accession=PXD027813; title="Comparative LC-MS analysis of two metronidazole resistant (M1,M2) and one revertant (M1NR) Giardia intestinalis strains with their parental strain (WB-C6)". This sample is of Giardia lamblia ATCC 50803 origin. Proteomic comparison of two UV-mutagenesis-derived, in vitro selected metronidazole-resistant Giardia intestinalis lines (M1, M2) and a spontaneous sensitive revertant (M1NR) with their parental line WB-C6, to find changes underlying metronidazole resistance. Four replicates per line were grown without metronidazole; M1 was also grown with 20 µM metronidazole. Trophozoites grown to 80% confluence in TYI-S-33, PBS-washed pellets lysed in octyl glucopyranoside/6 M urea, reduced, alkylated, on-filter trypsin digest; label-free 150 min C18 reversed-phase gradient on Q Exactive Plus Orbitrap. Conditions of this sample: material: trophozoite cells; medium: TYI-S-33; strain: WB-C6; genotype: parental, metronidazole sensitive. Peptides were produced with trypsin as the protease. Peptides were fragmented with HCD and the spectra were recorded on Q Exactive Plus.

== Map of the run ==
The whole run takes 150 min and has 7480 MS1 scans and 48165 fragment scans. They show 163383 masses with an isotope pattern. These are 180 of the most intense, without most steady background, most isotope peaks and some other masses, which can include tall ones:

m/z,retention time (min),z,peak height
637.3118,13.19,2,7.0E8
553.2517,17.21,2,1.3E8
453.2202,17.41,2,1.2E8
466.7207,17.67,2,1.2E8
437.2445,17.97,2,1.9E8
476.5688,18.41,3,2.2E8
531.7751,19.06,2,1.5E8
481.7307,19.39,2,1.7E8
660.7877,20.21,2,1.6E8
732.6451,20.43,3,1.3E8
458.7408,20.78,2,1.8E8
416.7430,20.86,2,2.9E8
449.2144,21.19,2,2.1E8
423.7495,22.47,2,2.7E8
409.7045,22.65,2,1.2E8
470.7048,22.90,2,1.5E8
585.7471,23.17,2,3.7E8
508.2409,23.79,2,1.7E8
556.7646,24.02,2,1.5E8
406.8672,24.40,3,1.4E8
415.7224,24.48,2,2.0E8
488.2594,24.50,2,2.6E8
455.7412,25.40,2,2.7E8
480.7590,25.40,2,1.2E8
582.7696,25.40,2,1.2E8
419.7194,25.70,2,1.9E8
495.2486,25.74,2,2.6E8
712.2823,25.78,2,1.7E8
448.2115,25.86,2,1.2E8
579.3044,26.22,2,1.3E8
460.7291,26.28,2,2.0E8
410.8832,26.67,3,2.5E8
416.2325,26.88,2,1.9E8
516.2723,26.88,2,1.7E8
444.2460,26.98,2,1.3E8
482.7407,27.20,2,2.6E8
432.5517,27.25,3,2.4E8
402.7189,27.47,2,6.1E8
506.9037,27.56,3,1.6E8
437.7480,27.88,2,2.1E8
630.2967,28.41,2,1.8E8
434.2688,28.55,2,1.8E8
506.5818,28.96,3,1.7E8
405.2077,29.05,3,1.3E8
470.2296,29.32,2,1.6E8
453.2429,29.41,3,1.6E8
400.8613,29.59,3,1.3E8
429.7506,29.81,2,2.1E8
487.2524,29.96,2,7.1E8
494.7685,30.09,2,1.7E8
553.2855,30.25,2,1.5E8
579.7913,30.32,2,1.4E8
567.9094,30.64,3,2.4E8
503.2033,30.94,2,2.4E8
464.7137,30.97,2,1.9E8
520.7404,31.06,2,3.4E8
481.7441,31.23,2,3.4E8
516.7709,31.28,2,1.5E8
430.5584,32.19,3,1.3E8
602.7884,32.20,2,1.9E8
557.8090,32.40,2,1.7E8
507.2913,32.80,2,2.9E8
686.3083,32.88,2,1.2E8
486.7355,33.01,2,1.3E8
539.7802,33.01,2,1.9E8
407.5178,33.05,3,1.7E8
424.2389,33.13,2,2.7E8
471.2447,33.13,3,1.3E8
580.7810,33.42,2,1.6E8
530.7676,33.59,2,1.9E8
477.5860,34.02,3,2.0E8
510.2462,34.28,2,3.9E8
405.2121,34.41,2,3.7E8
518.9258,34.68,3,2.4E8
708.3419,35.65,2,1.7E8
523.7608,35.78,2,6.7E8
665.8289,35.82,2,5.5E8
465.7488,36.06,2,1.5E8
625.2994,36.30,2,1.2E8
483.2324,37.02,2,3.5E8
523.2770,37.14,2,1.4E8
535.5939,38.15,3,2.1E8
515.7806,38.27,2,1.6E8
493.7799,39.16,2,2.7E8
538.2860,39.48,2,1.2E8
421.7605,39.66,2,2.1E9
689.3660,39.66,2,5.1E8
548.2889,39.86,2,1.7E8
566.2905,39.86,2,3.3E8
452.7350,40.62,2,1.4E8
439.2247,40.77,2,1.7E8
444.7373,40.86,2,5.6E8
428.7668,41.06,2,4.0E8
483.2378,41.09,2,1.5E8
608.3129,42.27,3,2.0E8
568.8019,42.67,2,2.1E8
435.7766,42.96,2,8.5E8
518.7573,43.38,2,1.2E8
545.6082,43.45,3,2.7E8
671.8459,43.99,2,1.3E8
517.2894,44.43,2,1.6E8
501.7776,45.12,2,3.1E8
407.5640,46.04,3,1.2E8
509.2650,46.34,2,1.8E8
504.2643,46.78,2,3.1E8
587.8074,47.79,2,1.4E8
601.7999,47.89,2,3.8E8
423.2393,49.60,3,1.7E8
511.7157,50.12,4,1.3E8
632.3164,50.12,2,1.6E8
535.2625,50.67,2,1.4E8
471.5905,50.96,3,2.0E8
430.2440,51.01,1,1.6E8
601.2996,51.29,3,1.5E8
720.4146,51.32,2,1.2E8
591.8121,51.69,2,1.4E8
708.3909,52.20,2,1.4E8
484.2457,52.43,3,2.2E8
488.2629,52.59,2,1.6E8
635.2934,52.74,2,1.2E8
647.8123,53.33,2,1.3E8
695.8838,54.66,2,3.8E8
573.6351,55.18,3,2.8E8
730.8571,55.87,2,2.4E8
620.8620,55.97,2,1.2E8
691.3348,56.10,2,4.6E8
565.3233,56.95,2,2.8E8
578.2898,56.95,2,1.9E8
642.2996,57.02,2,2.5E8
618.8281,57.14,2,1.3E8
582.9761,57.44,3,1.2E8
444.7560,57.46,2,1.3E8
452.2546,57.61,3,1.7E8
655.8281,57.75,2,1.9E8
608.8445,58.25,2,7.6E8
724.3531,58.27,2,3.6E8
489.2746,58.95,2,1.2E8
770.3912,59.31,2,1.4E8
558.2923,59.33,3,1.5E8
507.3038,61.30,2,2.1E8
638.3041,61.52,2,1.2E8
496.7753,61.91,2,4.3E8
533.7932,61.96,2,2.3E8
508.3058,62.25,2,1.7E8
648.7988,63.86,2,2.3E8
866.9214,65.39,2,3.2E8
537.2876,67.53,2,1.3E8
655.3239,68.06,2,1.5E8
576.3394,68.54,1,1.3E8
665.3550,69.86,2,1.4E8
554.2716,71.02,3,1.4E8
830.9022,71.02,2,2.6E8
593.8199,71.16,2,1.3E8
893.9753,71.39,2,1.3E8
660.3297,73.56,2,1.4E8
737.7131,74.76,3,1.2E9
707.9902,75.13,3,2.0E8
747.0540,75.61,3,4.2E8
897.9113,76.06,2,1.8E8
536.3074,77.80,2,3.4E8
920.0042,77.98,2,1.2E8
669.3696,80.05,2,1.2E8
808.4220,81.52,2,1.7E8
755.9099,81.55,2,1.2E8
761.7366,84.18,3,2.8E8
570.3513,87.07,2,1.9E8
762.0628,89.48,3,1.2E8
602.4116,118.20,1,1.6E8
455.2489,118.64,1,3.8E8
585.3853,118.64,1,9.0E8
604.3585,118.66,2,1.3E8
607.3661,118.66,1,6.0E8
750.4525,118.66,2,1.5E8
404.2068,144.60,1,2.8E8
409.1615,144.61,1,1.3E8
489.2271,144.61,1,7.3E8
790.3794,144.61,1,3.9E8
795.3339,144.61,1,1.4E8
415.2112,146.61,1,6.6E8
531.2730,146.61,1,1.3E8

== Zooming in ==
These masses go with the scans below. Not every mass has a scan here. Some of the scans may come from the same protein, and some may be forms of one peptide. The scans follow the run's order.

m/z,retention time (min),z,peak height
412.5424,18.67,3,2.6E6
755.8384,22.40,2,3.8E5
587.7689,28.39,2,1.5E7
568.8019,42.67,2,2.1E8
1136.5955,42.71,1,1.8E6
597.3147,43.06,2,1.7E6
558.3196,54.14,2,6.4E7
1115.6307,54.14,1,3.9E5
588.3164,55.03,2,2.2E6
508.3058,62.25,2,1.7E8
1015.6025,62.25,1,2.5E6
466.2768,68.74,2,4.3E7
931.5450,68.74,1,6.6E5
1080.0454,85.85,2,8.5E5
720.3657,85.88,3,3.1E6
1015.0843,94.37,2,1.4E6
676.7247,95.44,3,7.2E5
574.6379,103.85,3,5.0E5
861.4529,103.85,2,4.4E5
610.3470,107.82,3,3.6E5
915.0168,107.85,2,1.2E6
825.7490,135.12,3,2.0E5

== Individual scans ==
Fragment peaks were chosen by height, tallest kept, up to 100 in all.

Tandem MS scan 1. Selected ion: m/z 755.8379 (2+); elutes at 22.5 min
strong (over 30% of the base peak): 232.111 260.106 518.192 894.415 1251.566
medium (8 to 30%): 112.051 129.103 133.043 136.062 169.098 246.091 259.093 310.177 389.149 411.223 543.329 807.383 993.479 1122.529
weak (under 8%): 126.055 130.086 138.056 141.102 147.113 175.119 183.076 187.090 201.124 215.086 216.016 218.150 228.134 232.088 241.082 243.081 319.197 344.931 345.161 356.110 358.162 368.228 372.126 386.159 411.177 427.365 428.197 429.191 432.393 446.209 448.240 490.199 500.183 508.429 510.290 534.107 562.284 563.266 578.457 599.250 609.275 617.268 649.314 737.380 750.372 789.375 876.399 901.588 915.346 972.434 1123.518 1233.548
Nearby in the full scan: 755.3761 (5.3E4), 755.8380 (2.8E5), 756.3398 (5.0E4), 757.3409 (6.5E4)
Top hit: C[+57.0215]VEEVSGTSNETAK
Certainty: 99%
From: Uncharacterized protein (GL50803_0010802, A8BAY5)
Fragment matches:
- 232.111: a2
- 894.415: y9
- 260.106: b2
- 518.192: b4
- 1251.566: y12
- 993.479: y10
- 389.149: b3
- 807.383: y8
- 133.043: a1
- 1122.529: y11
- 129.103: y1-H2O
- 259.093: int(EE)
- 649.314: y6
- 147.113: y1
- 1233.548: y12-H2O
- 319.197: y3
- 218.150: y2
- 358.162: int(VEE)
- 490.199: a4
- 876.399: y9-H2O
- 500.183: b4-H2O
- 130.086: y1-NH3
- 562.284: y5
- 448.240: y4
- 241.082: int(EE-H2O)
- 599.250: b5-H2O
- 789.375: y8-H2O
- 201.124: y2-NH3

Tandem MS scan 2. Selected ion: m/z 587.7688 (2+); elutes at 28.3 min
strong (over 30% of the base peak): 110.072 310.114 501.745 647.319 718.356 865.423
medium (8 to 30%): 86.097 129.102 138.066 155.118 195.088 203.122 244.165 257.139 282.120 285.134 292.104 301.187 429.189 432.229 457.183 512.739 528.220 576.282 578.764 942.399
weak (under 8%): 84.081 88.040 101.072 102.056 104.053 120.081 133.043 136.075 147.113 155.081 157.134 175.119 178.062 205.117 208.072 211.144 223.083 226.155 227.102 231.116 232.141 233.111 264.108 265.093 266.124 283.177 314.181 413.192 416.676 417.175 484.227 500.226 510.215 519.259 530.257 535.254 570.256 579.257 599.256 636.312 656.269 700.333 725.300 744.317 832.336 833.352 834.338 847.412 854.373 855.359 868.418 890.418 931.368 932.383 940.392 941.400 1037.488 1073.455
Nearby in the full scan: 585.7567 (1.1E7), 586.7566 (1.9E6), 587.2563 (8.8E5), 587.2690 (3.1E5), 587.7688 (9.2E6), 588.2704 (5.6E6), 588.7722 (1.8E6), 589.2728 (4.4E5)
Top hit: DGHFAAGSMGPK
Certainty: 99%
From: Carbamate kinase (CBK, O97438)
Fragment matches:
- 310.114: b3
- 110.072: imm H
- 865.423: y9
- 718.356: y8
- 501.745: y10(2+)
- 647.319: y7
- 301.187: y3
- 292.104: b3-H2O
- 457.183: b4
- 244.165: y2
- 576.282: y6
- 285.134: int(HF)
- 528.220: b5
- 257.139: int(HF-CO)
- 429.189: a4
- 129.102: y1-H2O
- 578.764: parent-H2O(2+)
- 282.120: a3
- 195.088: int(GH)
- 432.229: y4
- 530.257: y11(2+)
- 226.155: y2-H2O
- 599.256: b6
- 579.257: parent-NH3(2+)
- 84.081: imm K-NH3
- 147.113: y1
- 104.053: imm M
- 519.259: y5
- 500.226: a5
- 931.368: b10
- 120.081: imm F
- 725.300: b8-H2O
- 155.081: int(GP)
- 847.412: y9-H2O
- 283.177: y3-H2O
- 413.192: int(GHFA)
- 88.040: a1

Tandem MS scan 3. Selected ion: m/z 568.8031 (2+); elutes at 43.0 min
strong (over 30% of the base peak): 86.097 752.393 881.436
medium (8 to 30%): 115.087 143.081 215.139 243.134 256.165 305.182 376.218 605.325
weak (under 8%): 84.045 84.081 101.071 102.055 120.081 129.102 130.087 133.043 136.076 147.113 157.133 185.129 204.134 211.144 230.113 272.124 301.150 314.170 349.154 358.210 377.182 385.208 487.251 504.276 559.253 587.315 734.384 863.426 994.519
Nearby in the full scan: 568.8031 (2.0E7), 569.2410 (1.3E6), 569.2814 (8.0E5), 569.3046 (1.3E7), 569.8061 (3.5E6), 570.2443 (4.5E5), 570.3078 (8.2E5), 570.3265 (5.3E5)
Top hit: AAIEFTQATGK
Certainty: 99%
From: Carbamate kinase (CBK, O97438)
Fragment matches:
- 86.097: imm L/I
- 752.393: y7
- 881.436: y8
- 243.134: int(IE)
- 605.325: y6
- 215.139: int(IE-CO)
- 143.081: b2
- 115.087: a2
- 256.165: b3
- 305.182: y3
- 376.218: y4
- 157.133: int(AI-CO)
- 994.519: y9
- 863.426: y8-H2O
- 504.276: y5
- 204.134: y2
- 487.251: y5-NH3
- 185.129: int(AI)
- 129.102: y1-H2O
- 385.208: b4
- 120.081: imm F
- 147.113: y1
- 102.055: imm E
- 734.384: y7-H2O
- 84.081: imm K-NH3
- 314.170: int(AIE)
- 377.182: int(FTQ)
- 101.071: imm Q
- 358.210: y4-H2O
- 301.150: int(TQA)
- 587.315: y6-H2O
- 84.045: imm E-H2O
- 130.087: y1-NH3
- 230.113: int(TQ)

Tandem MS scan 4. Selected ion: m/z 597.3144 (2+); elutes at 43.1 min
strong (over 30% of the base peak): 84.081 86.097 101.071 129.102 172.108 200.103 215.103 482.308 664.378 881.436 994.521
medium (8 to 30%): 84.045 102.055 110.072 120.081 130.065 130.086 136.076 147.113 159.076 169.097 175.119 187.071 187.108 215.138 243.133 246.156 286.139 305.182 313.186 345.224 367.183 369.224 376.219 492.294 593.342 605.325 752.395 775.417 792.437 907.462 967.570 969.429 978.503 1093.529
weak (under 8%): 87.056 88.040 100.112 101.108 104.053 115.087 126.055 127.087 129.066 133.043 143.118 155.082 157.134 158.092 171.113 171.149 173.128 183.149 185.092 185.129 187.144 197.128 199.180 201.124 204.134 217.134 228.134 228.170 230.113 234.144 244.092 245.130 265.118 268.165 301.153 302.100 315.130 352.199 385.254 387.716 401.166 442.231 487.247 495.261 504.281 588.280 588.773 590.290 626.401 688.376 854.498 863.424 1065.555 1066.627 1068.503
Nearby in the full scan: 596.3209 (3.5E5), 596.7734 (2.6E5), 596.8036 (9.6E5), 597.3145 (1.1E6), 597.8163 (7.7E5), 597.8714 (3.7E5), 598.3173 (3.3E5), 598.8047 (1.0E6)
Against scan 3, this peptide measures about 57.02 Da heavier. Recurring here: scan 3's y2, y3, y4, y5, y6, y7, y8 and y9. Shifted by that mass: scan 3's b2 to 200.103, b3 to 313.186, b4 to 442.231.
Top hit: [+57.0215]-AAIEFTQATGK
Certainty: 85%
Other candidates: something unlisted - 15%
From: Carbamate kinase (CBK, O97438)
Fragment matches:
- 200.103: b2
- 172.108: a2
- 86.097: imm L/I
- 101.071: a1
- 129.102: y1-H2O
- 84.081: imm K-NH3
- 881.436: y8
- 994.521: y9
- 752.395: y7
- 187.108: y2-NH3
- 84.045: imm E-H2O
- 215.138: int(IE-CO)
- 147.113: y1
- 120.081: imm F
- 605.325: y6
- 243.133: int(IE)
- 376.219: y4
- 102.055: imm E
- 305.182: y3
- 159.076: int(TG)
- 313.186: b3
- 130.086: y1-NH3
- 185.129: int(AI)
- 863.424: y8-H2O
- 157.134: int(AI-CO)
- 204.134: y2
- 1065.555: y10
- 101.108: imm K
- 504.281: y5
- 487.247: y5-NH3
- 442.231: b4
- 230.113: int(TQ)
- 301.153: int(TQA)
- 129.066: b1

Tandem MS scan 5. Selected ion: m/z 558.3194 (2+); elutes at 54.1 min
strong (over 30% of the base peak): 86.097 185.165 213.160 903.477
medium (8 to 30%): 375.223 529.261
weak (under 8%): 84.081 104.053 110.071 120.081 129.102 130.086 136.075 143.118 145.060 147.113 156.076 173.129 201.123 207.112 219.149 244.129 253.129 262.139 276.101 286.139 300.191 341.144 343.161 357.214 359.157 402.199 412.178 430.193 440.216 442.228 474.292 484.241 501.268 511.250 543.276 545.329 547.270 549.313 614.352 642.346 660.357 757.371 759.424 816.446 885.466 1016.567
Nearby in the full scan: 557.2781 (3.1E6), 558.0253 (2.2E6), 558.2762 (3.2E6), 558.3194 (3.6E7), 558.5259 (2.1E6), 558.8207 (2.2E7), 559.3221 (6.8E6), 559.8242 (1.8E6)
Top hit: VISGVDAVIDK
Certainty: 99%
From: Carbamate kinase (CBK, O97438)
Fragment matches:
- 185.165: a2
- 86.097: imm L/I
- 903.477: y9
- 213.160: b2
- 375.223: y3
- 816.446: y8
- 660.357: y6
- 545.329: y5
- 262.139: y2
- 474.292: y4
- 642.346: b7
- 147.113: y1
- 201.123: int(IS)
- 1016.567: y10
- 286.139: int(VDA)
- 129.102: y1-H2O
- 359.157: int(SGVD)
- 244.129: y2-H2O
- 759.424: y7
- 300.191: b3
- 173.129: int(IS-CO)
- 357.214: b4
- 84.081: imm K-NH3
- 614.352: a7
- 885.466: y9-H2O
- 145.060: int(SG)
- 549.313: parent-H2O(2+)
- 130.086: y1-NH3
- 343.161: int(GVDA)

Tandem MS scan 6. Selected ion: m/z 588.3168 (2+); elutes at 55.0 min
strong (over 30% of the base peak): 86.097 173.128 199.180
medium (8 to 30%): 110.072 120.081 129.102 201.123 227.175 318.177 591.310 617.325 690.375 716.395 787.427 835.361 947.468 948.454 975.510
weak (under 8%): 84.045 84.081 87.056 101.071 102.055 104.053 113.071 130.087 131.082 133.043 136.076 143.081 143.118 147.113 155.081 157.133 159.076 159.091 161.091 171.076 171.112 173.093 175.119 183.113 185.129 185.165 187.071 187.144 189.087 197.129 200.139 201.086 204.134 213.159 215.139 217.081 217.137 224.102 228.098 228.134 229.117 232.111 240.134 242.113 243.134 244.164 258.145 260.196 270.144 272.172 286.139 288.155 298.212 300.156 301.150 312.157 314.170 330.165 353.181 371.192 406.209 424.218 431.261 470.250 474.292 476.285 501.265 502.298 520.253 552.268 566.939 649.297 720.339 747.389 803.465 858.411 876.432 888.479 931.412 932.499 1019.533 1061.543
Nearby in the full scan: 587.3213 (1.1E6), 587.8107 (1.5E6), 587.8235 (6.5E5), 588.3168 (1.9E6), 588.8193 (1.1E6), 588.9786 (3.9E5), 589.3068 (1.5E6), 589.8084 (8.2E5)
Top hit: SLSTAVDALNGK
Certainty: 99%
From: Carbamate kinase (CBK, O97438)
Fragment matches:
- 86.097: imm L/I
- 173.128: a2
- 201.123: b2
- 617.325: y6
- 975.510: y10
- 129.102: y1-H2O
- 716.395: y7
- 787.427: y8
- 318.177: y3
- 147.113: y1
- 502.298: y5
- 84.081: imm K-NH3
- 888.479: y9
- 87.056: imm N
- 204.134: y2
- 130.087: y1-NH3
- 431.261: y4
- 270.144: b3-H2O
- 371.192: b4-H2O
- 288.155: b3
- 183.113: b2-H2O
- 286.139: int(AVD)
- 300.156: int(DAL)
- 301.150: y3-NH3

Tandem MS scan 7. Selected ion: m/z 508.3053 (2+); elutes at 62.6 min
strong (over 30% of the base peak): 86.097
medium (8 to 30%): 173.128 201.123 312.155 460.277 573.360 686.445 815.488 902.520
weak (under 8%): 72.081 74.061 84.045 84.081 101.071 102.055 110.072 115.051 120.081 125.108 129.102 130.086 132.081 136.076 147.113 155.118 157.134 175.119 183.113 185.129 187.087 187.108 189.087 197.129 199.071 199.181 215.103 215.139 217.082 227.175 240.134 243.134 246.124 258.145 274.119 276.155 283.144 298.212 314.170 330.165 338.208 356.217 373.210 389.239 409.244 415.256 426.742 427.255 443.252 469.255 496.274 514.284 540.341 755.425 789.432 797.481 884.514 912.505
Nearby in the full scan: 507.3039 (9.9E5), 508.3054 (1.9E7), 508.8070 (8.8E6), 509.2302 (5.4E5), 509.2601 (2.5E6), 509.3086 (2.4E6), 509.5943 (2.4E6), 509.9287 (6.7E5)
Top hit: LSEILALEK
Certainty: 99%
From: Carbamate kinase (CBK, O97438)
Fragment matches:
- 86.097: imm L/I
- 173.128: a2
- 902.520: y8
- 573.360: y5
- 815.488: y7
- 201.123: b2
- 686.445: y6
- 460.277: y4
- 312.155: b3-H2O
- 102.055: imm E
- 389.239: y3
- 183.113: b2-H2O
- 427.255: int(EILA)
- 199.181: int(IL-CO)
- 276.155: y2
- 330.165: b3
- 147.113: y1
- 129.102: y1-H2O
- 217.082: int(SE)
- 258.145: y2-H2O
- 215.139: int(EI-CO)
- 227.175: int(IL)
- 130.086: y1-NH3
- 243.134: int(EI)
- 884.514: y8-H2O
- 298.212: int(ILA)
- 356.217: int(EIL)
- 443.252: b4
- 185.129: int(LA)
- 199.071: int(SE-H2O)
- 797.481: y7-H2O
- 189.087: int(SE-CO)
- 84.081: imm K-NH3
- 338.208: int(EIL-H2O)
- 415.256: a4
- 84.045: imm E-H2O
- 314.170: int(ALE)
- 157.134: int(LA-CO)

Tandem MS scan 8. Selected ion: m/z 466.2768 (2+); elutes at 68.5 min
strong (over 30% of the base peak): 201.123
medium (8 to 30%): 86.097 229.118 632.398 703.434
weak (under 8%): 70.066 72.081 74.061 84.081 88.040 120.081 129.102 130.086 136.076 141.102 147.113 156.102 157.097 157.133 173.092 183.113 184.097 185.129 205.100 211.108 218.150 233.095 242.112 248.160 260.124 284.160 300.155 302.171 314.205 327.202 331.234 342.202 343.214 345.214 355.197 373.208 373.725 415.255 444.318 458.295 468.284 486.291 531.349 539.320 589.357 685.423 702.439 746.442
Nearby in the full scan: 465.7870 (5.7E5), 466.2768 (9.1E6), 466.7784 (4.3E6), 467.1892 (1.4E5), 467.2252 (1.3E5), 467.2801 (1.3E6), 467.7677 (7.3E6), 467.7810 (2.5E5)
Top hit: DLATSLLAK
Certainty: 99%
From: Carbamate kinase (CBK, O97438)
Fragment matches:
- 201.123: a2
- 703.434: y7
- 229.118: b2
- 86.097: imm L/I
- 632.398: y6
- 218.150: y2
- 331.234: y3
- 531.349: y5
- 147.113: y1
- 685.423: y7-H2O
- 373.208: int(LATS)
- 129.102: y1-H2O
- 157.133: int(LA-CO)
- 300.155: b3
- 88.040: a1
- 185.129: int(LA)
- 74.061: imm T
- 284.160: int(TSL-H2O)
- 130.086: y1-NH3
- 84.081: imm K-NH3
- 302.171: int(TSL)
- 444.318: y4
- 242.112: int(ATS-H2O)
- 173.092: int(AT)
- 314.205: y3-NH3
- 343.214: y7-H2O(2+)
- 260.124: int(ATS)
- 211.108: b2-H2O
- 415.255: int(TSLL)

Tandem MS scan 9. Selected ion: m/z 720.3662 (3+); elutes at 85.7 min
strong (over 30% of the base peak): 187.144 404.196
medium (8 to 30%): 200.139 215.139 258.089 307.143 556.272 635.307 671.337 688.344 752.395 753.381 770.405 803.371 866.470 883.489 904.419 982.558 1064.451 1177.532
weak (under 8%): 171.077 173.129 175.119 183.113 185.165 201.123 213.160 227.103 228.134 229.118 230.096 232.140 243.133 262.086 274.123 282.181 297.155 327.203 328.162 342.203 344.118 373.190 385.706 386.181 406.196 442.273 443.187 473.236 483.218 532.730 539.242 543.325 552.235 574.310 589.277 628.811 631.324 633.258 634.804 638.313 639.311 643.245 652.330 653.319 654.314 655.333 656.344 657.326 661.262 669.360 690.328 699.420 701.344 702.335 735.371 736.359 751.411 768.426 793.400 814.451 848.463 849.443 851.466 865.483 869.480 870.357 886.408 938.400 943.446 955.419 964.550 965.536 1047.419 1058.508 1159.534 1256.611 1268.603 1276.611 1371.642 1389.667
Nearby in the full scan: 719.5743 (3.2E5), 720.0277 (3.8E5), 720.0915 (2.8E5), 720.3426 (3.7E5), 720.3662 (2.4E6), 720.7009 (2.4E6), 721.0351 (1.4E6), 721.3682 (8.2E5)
Top hit: TLIDNNVLVIC[+57.0215]TN[+0.9840]GGGIPC[+57.0215]K
Certainty: 99%
From: Carbamate kinase (CBK, O97438)
Fragment matches:
- 404.196: y3
- 187.144: a2
- 215.139: b2
- 904.419: y9
- 803.371: y8
- 1064.451: y10
- 770.405: b7
- 688.344: y7
- 258.089: int(PC[+57.0215])
- 307.143: y2
- 753.381: b7-NH3
- 1177.532: y11
- 883.489: b8
- 866.470: b8-NH3
- 752.395: b7-H2O
- 671.337: b6
- 982.558: b9
- 228.134: int(GGI)
- 229.118: int(ID)
- 443.187: int(DNNV)
- 631.324: y6
- 185.165: int(VL-CO)
- 274.123: int(IC[+57.0215])
- 965.536: b9-NH3
- 342.203: int(LID)
- 230.096: int(PC[+57.0215]-CO)
- 654.314: b6-NH3
- 201.123: int(ID-CO)
- 344.118: int(DNN)
- 213.160: int(VL)
- 865.483: b8-H2O
- 1276.611: y12
- 327.203: int(NVL)
- 964.550: b9-H2O
- 589.277: y11(2+)
- 262.086: int(C[+57.0215]T)
- 532.730: y10(2+)
- 653.319: b6-H2O
- 1159.534: y11-H2O
- 328.162: int(NNV)
- 886.408: y9-H2O
- 373.190: int(VIC[+57.0215])
- 1047.419: y10-NH3

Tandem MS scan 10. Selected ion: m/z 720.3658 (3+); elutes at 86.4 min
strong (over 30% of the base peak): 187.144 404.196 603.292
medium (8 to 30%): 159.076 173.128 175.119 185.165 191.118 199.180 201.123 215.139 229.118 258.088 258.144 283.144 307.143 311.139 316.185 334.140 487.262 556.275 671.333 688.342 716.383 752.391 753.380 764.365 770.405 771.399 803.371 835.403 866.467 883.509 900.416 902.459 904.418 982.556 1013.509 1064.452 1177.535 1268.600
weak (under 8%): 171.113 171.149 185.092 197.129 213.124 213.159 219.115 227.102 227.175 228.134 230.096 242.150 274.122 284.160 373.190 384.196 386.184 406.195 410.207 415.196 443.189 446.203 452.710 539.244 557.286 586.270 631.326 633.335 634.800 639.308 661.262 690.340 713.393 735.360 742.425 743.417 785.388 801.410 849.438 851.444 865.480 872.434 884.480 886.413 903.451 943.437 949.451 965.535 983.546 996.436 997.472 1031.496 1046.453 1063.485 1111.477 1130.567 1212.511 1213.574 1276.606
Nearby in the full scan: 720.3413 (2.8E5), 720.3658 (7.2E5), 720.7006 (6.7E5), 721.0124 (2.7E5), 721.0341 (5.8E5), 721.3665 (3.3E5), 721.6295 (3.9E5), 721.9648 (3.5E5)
Same precursor as scan 9. Shared peaks include scan 9's y3, y6, y7, y8, y9, y10, y11 and y12.
Top hit: TLIDNNVLVIC[+57.0215]TN[+0.9840]GGGIPC[+57.0215]K
Certainty: 99%
From: Carbamate kinase (CBK, O97438)
Fragment matches:
- 404.196: y3
- 187.144: a2
- 215.139: b2
- 803.371: y8
- 904.418: y9
- 1064.452: y10
- 770.405: b7
- 688.342: y7
- 753.380: b7-NH3
- 307.143: y2
- 1177.535: y11
- 866.467: b8-NH3
- 671.333: b6
- 752.391: b7-H2O
- 982.556: b9
- 631.326: y6
- 443.189: int(DNNV)
- 965.535: b9-NH3
- 865.480: b8-H2O
- 1276.606: y12
- 197.129: b2-H2O
- 452.710: y9(2+)
- 228.134: int(GGI)
- 886.413: y9-H2O
- 557.286: b5
- 373.190: int(VIC[+57.0215])
- 386.184: y3-H2O

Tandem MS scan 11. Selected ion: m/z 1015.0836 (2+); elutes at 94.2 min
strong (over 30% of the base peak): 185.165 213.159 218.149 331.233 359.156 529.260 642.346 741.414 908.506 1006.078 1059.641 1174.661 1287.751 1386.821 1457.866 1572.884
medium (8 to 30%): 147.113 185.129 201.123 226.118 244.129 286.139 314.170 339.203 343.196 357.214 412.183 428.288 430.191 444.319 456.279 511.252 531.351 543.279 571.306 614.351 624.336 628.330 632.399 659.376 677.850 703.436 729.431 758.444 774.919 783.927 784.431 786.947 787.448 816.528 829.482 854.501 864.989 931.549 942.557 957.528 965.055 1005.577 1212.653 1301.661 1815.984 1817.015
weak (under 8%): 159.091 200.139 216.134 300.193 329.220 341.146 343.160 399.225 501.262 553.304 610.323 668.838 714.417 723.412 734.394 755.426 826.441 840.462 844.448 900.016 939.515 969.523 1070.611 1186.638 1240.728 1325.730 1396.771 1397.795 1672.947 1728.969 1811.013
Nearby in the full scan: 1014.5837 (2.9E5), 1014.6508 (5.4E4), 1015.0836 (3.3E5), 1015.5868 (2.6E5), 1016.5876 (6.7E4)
Top hit: VISGVDAVIDKDLATSLLAK as its M+1 isotope
Certainty: 99%
From: Carbamate kinase (CBK, O97438)
Fragment matches:
- 1287.751: y12
- 908.506: y18(2+)
- 1174.661: y11
- 642.346: b7
- 185.165: a2
- 1572.884: y15
- 741.414: b8
- 218.149: y2
- 213.159: b2
- 331.233: y3
- 359.156: int(DKD)
- 1059.641: y10
- 1457.866: y14
- 1386.821: y13
- 1006.078: parent-NH3(2+)
- 147.113: y1
- 357.214: b4
- 931.549: y9
- 816.528: y8
- 729.431: y14(2+)
- 531.351: y5
- 456.279: b5
- 428.288: a5
- 571.306: b6
- 703.436: y7
- 632.399: y6
- 787.448: y15(2+) M+1
- 624.336: b7-H2O
- 244.129: int(DK)
- 864.989: y17(2+)
- 185.129: int(LA)
- 339.203: b4-H2O
- 854.501: b9
- 786.947: y15(2+)
- 1212.653: b12
- 965.055: y19(2+)
- 1005.577: parent-H2O(2+)
- 784.431: b16-H2O(2+) M+1
- 444.319: y4
- 783.927: b16-H2O(2+)
- 201.123: y2-NH3
- 614.351: a7
- 286.139: int(VDA)
- 553.304: b6-H2O
- 399.225: int(DAVI)
- 1728.969: y17
- 200.139: y2-H2O
- 216.134: int(DK-CO)
- 300.193: b3
- 1811.013: b18
- 329.220: a4
- 1325.730: b13
- 1396.771: b14
- 723.412: b8-H2O
- 840.462: b17-H2O(2+)
- 969.523: b10
- 343.160: int(GVDA)

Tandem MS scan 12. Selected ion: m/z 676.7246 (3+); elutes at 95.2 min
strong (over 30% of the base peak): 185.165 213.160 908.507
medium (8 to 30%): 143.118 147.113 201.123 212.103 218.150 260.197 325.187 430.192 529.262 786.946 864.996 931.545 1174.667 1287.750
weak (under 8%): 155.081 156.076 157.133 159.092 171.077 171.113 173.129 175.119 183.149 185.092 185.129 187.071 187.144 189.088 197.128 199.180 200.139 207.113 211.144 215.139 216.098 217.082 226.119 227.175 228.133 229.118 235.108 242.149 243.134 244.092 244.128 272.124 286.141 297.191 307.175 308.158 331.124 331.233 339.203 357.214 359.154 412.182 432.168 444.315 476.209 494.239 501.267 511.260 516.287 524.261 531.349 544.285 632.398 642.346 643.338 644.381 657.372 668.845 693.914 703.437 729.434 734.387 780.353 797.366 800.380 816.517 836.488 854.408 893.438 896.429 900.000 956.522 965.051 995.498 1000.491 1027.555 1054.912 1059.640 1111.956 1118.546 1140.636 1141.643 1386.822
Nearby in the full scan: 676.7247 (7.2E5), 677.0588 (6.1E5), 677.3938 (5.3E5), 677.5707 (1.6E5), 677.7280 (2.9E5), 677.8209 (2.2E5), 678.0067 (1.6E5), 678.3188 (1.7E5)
Relative to scan 5, this peptide measures about 912.53 Da heavier. The peaks in common include scan 5's b2, b4, b7 and y1. Shifted by that mass: that scan's y2 to 1174.667 (y11 here), y3 to 1287.750 (y12 here), y4 to 1386.822 (y13 here).
Top hit: VISGVDAVIDKDLATSLLAK
Certainty: 99%
From: Carbamate kinase (CBK, O97438)
Fragment matches:
- 185.165: a2
- 908.507: y18(2+)
- 213.160: b2
- 1287.750: y12
- 1174.667: y11
- 218.150: y2
- 147.113: y1
- 786.946: y15(2+)
- 931.545: y9
- 201.123: y2-NH3
- 143.118: int(AV-CO)
- 864.996: y17(2+)
- 199.180: int(LL-CO)
- 965.051: y19(2+)
- 729.434: y14(2+)
- 227.175: int(LL)
- 1059.640: y10
- 171.113: int(AV)
- 331.233: y3
- 244.128: int(DK)
- 703.437: y7
- 286.141: int(VDA)
- 900.000: y18-NH3(2+)
- 359.154: int(DKD)
- 644.381: y12(2+)
- 531.349: y5
- 632.398: y6
- 200.139: y2-H2O
- 816.517: y8
- 1386.822: y13
- 157.133: int(LA-CO)
- 642.346: b7
- 185.129: int(LA)
- 693.914: y13(2+)
- 229.118: int(ID)
- 272.124: int(GVD)
- 339.203: b4-H2O
- 187.071: int(DA)
- 189.088: int(TS)
- 357.214: b4
- 171.077: int(TS-H2O)
- 444.315: y4

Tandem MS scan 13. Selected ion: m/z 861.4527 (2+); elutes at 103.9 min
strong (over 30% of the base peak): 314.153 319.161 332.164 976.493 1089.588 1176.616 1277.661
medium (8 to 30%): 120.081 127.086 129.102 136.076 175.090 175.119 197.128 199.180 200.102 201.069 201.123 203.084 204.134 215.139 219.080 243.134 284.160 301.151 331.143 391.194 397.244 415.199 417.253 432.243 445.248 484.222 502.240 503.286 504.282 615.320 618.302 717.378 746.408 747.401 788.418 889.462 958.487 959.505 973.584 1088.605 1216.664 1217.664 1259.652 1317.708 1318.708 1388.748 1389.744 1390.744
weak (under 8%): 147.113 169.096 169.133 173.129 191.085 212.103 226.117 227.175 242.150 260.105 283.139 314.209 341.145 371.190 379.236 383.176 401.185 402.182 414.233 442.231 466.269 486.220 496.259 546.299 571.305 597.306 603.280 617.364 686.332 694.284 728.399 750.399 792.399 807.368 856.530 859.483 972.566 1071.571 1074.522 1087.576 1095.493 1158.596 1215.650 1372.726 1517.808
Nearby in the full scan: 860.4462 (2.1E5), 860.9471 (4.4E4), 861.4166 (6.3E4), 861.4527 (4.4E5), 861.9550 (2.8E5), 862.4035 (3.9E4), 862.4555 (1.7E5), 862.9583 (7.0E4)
Top hit: MSIITSLSTAVDALN[+0.9840]GK
Certainty: 99%
From: Carbamate kinase (CBK, O97438)
Fragment matches:
- 314.153: b3-H2O
- 1277.661: y13
- 976.493: y10
- 332.164: b3
- 319.161: y3
- 1089.588: y11
- 1176.616: y12
- 219.080: b2
- 503.286: y5
- 204.134: y2
- 618.302: y6
- 889.462: y9
- 717.378: y7
- 1390.744: y14
- 432.243: y4
- 788.418: y8
- 417.253: a4
- 201.069: b2-H2O
- 201.123: int(SI)
- 746.408: b7
- 129.102: y1-H2O
- 215.139: int(IT)
- 199.180: int(II-CO)
- 197.128: int(IT-H2O)
- 445.248: b4
- 615.320: b6-H2O
- 958.487: y10-H2O
- 1259.652: y13-H2O
- 301.151: y3-H2O
- 314.209: int(SII)
- 173.129: int(SI-CO)
- 191.085: a2
- 1158.596: y12-H2O
- 1372.726: y14-H2O
- 546.299: b5
- 227.175: int(II)
- 1071.571: y11-H2O
- 147.113: y1
- 728.399: b7-H2O
- 414.233: y4-H2O

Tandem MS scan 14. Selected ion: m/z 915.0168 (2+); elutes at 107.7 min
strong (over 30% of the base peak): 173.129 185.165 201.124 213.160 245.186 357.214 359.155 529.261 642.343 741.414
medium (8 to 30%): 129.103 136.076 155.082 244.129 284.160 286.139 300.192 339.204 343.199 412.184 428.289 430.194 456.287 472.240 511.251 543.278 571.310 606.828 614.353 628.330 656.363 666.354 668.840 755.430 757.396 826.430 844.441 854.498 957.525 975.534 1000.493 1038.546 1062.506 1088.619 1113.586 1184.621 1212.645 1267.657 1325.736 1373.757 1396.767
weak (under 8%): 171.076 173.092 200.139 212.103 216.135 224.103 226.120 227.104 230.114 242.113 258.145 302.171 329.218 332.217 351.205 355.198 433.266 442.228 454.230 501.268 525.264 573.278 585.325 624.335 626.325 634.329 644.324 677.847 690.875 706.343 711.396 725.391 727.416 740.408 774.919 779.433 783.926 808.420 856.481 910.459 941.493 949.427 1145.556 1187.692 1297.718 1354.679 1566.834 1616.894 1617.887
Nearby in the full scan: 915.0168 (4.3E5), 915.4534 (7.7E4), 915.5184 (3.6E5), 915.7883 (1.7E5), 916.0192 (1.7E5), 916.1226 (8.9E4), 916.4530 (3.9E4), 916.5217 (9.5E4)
Against scan 12, the neutral mass is about 199.13 Da lighter. Shared peaks include scan 12's b2, b4 and b7. Shifted by that mass: that scan's y4 to 245.186 (y2 here), y5 to 332.217 (y3 here), y6 to 433.266 (y4 here), y11 to 975.534 (y9 here), y12 to 1088.619 (y10 here).
Top hit: VISGVDAVIDKDLATSLL
Certainty: 99%
From: Carbamate kinase (CBK, O97438)
Fragment matches:
- 185.165: a2
- 213.160: b2
- 642.343: b7
- 201.124: int(IS)
- 245.186: y2
- 741.414: b8
- 173.129: int(IS-CO)
- 357.214: b4
- 359.155: int(DKD)
- 244.129: int(DK)
- 1212.645: b12
- 284.160: int(TSL-H2O)
- 1396.767: b14
- 456.287: b5
- 1373.757: y13
- 854.498: b9
- 1325.736: b13
- 472.240: int(IDKD)
- 975.534: y9
- 286.139: int(VDA)
- 1088.619: y10
- 571.310: b6
- 957.525: y9-H2O
- 300.192: b3
- 614.353: a7
- 339.204: b4-H2O
- 606.828: b12(2+)
- 428.289: a5
- 155.082: int(AT-H2O)
- 1187.692: y11
- 173.092: int(AT)
- 624.335: b7-H2O
- 332.217: y3
- 1566.834: b16-H2O
- 216.135: int(DK-CO)
- 740.408: b15-H2O(2+)
- 329.218: a4
- 783.926: b16-H2O(2+)
- 302.171: int(TSL)
- 433.266: y4
- 258.145: int(ISG)
- 856.481: y17-H2O(2+)

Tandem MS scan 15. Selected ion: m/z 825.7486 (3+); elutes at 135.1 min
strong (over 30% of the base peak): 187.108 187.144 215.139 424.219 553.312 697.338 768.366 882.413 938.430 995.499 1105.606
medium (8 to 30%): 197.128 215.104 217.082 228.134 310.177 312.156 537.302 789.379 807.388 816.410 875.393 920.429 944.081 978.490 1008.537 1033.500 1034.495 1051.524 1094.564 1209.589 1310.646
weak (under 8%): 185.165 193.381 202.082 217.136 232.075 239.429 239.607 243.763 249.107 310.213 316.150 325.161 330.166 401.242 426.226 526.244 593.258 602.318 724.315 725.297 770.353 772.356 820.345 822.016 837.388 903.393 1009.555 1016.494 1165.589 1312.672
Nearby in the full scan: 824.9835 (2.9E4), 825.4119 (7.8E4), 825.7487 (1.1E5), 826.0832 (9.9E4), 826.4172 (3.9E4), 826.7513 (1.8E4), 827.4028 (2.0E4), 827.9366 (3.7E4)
Top hit: TLNSDYLMILTDVLNAC[+57.0215]INYK as its M+1 isotope
Certainty: 99%
From: Carbamate kinase (CBK, O97438)
Fragment matches:
- 187.144: a2
- 882.413: y7
- 995.499: y8
- 768.366: y6
- 215.139: b2
- 424.219: y3
- 938.430: b8
- 697.338: y5
- 187.108: int(DV-CO)
- 1310.646: y11
- 1209.589: y10
- 920.429: b8-H2O
- 789.379: b7-H2O
- 807.388: b7
- 1051.524: b9
- 310.177: y2
- 1094.564: y9
- 215.104: int(DV)
- 228.134: int(LN)
- 537.302: y4
- 217.082: int(TD)
- 312.156: b3-NH3
- 1034.495: b9-NH3
- 1033.500: b9-H2O
- 197.128: b2-H2O
- 330.166: int(LTD)
- 202.082: int(NS)
- 232.075: int(AC[+57.0215])
- 316.150: int(TDV)

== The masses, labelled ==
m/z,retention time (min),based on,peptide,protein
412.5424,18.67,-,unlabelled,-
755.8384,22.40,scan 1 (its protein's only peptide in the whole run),C[+57.0215]VEEVSGTSNETAK,Uncharacterized protein (A8BAY5) (rests on one peptide)
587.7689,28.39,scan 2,DGHFAAGSMGPK,CBK
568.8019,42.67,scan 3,AAIEFTQATGK,CBK
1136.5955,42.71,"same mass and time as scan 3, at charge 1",AAIEFTQATGK,CBK
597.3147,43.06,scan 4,[+57.0215]-AAIEFTQATGK,CBK
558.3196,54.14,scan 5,VISGVDAVIDK,CBK
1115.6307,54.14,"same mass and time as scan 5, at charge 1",VISGVDAVIDK,CBK
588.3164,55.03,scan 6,SLSTAVDALNGK,CBK
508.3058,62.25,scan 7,LSEILALEK,CBK
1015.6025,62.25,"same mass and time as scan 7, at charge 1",LSEILALEK,CBK
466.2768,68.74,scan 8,DLATSLLAK,CBK
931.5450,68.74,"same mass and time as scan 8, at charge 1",DLATSLLAK,CBK
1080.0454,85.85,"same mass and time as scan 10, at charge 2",TLIDNNVLVIC[+57.0215]TN[+0.9840]GGGIPC[+57.0215]K,CBK
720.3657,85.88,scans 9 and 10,TLIDNNVLVIC[+57.0215]TN[+0.9840]GGGIPC[+57.0215]K,CBK
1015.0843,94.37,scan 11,VISGVDAVIDKDLATSLLAK as its M+1 isotope,CBK
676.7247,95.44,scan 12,VISGVDAVIDKDLATSLLAK,CBK
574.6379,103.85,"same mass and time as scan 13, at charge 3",MSIITSLSTAVDALN[+0.9840]GK,CBK
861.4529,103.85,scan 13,MSIITSLSTAVDALN[+0.9840]GK,CBK
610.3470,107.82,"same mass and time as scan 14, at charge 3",VISGVDAVIDKDLATSLL,CBK
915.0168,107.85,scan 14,VISGVDAVIDKDLATSLL,CBK
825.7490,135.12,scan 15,TLNSDYLMILTDVLNAC[+57.0215]INYK as its M+1 isotope,CBK

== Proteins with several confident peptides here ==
- Scans 2, 3, 4, 5, 6, 7, 8, 9, 10, 11, 12, 13, 14 and 15: 11 peptides of Carbamate kinase (CBK, O97438). These scans cover residues 183-202, 207-247, 259-279 and 282-309 of its 317 residues.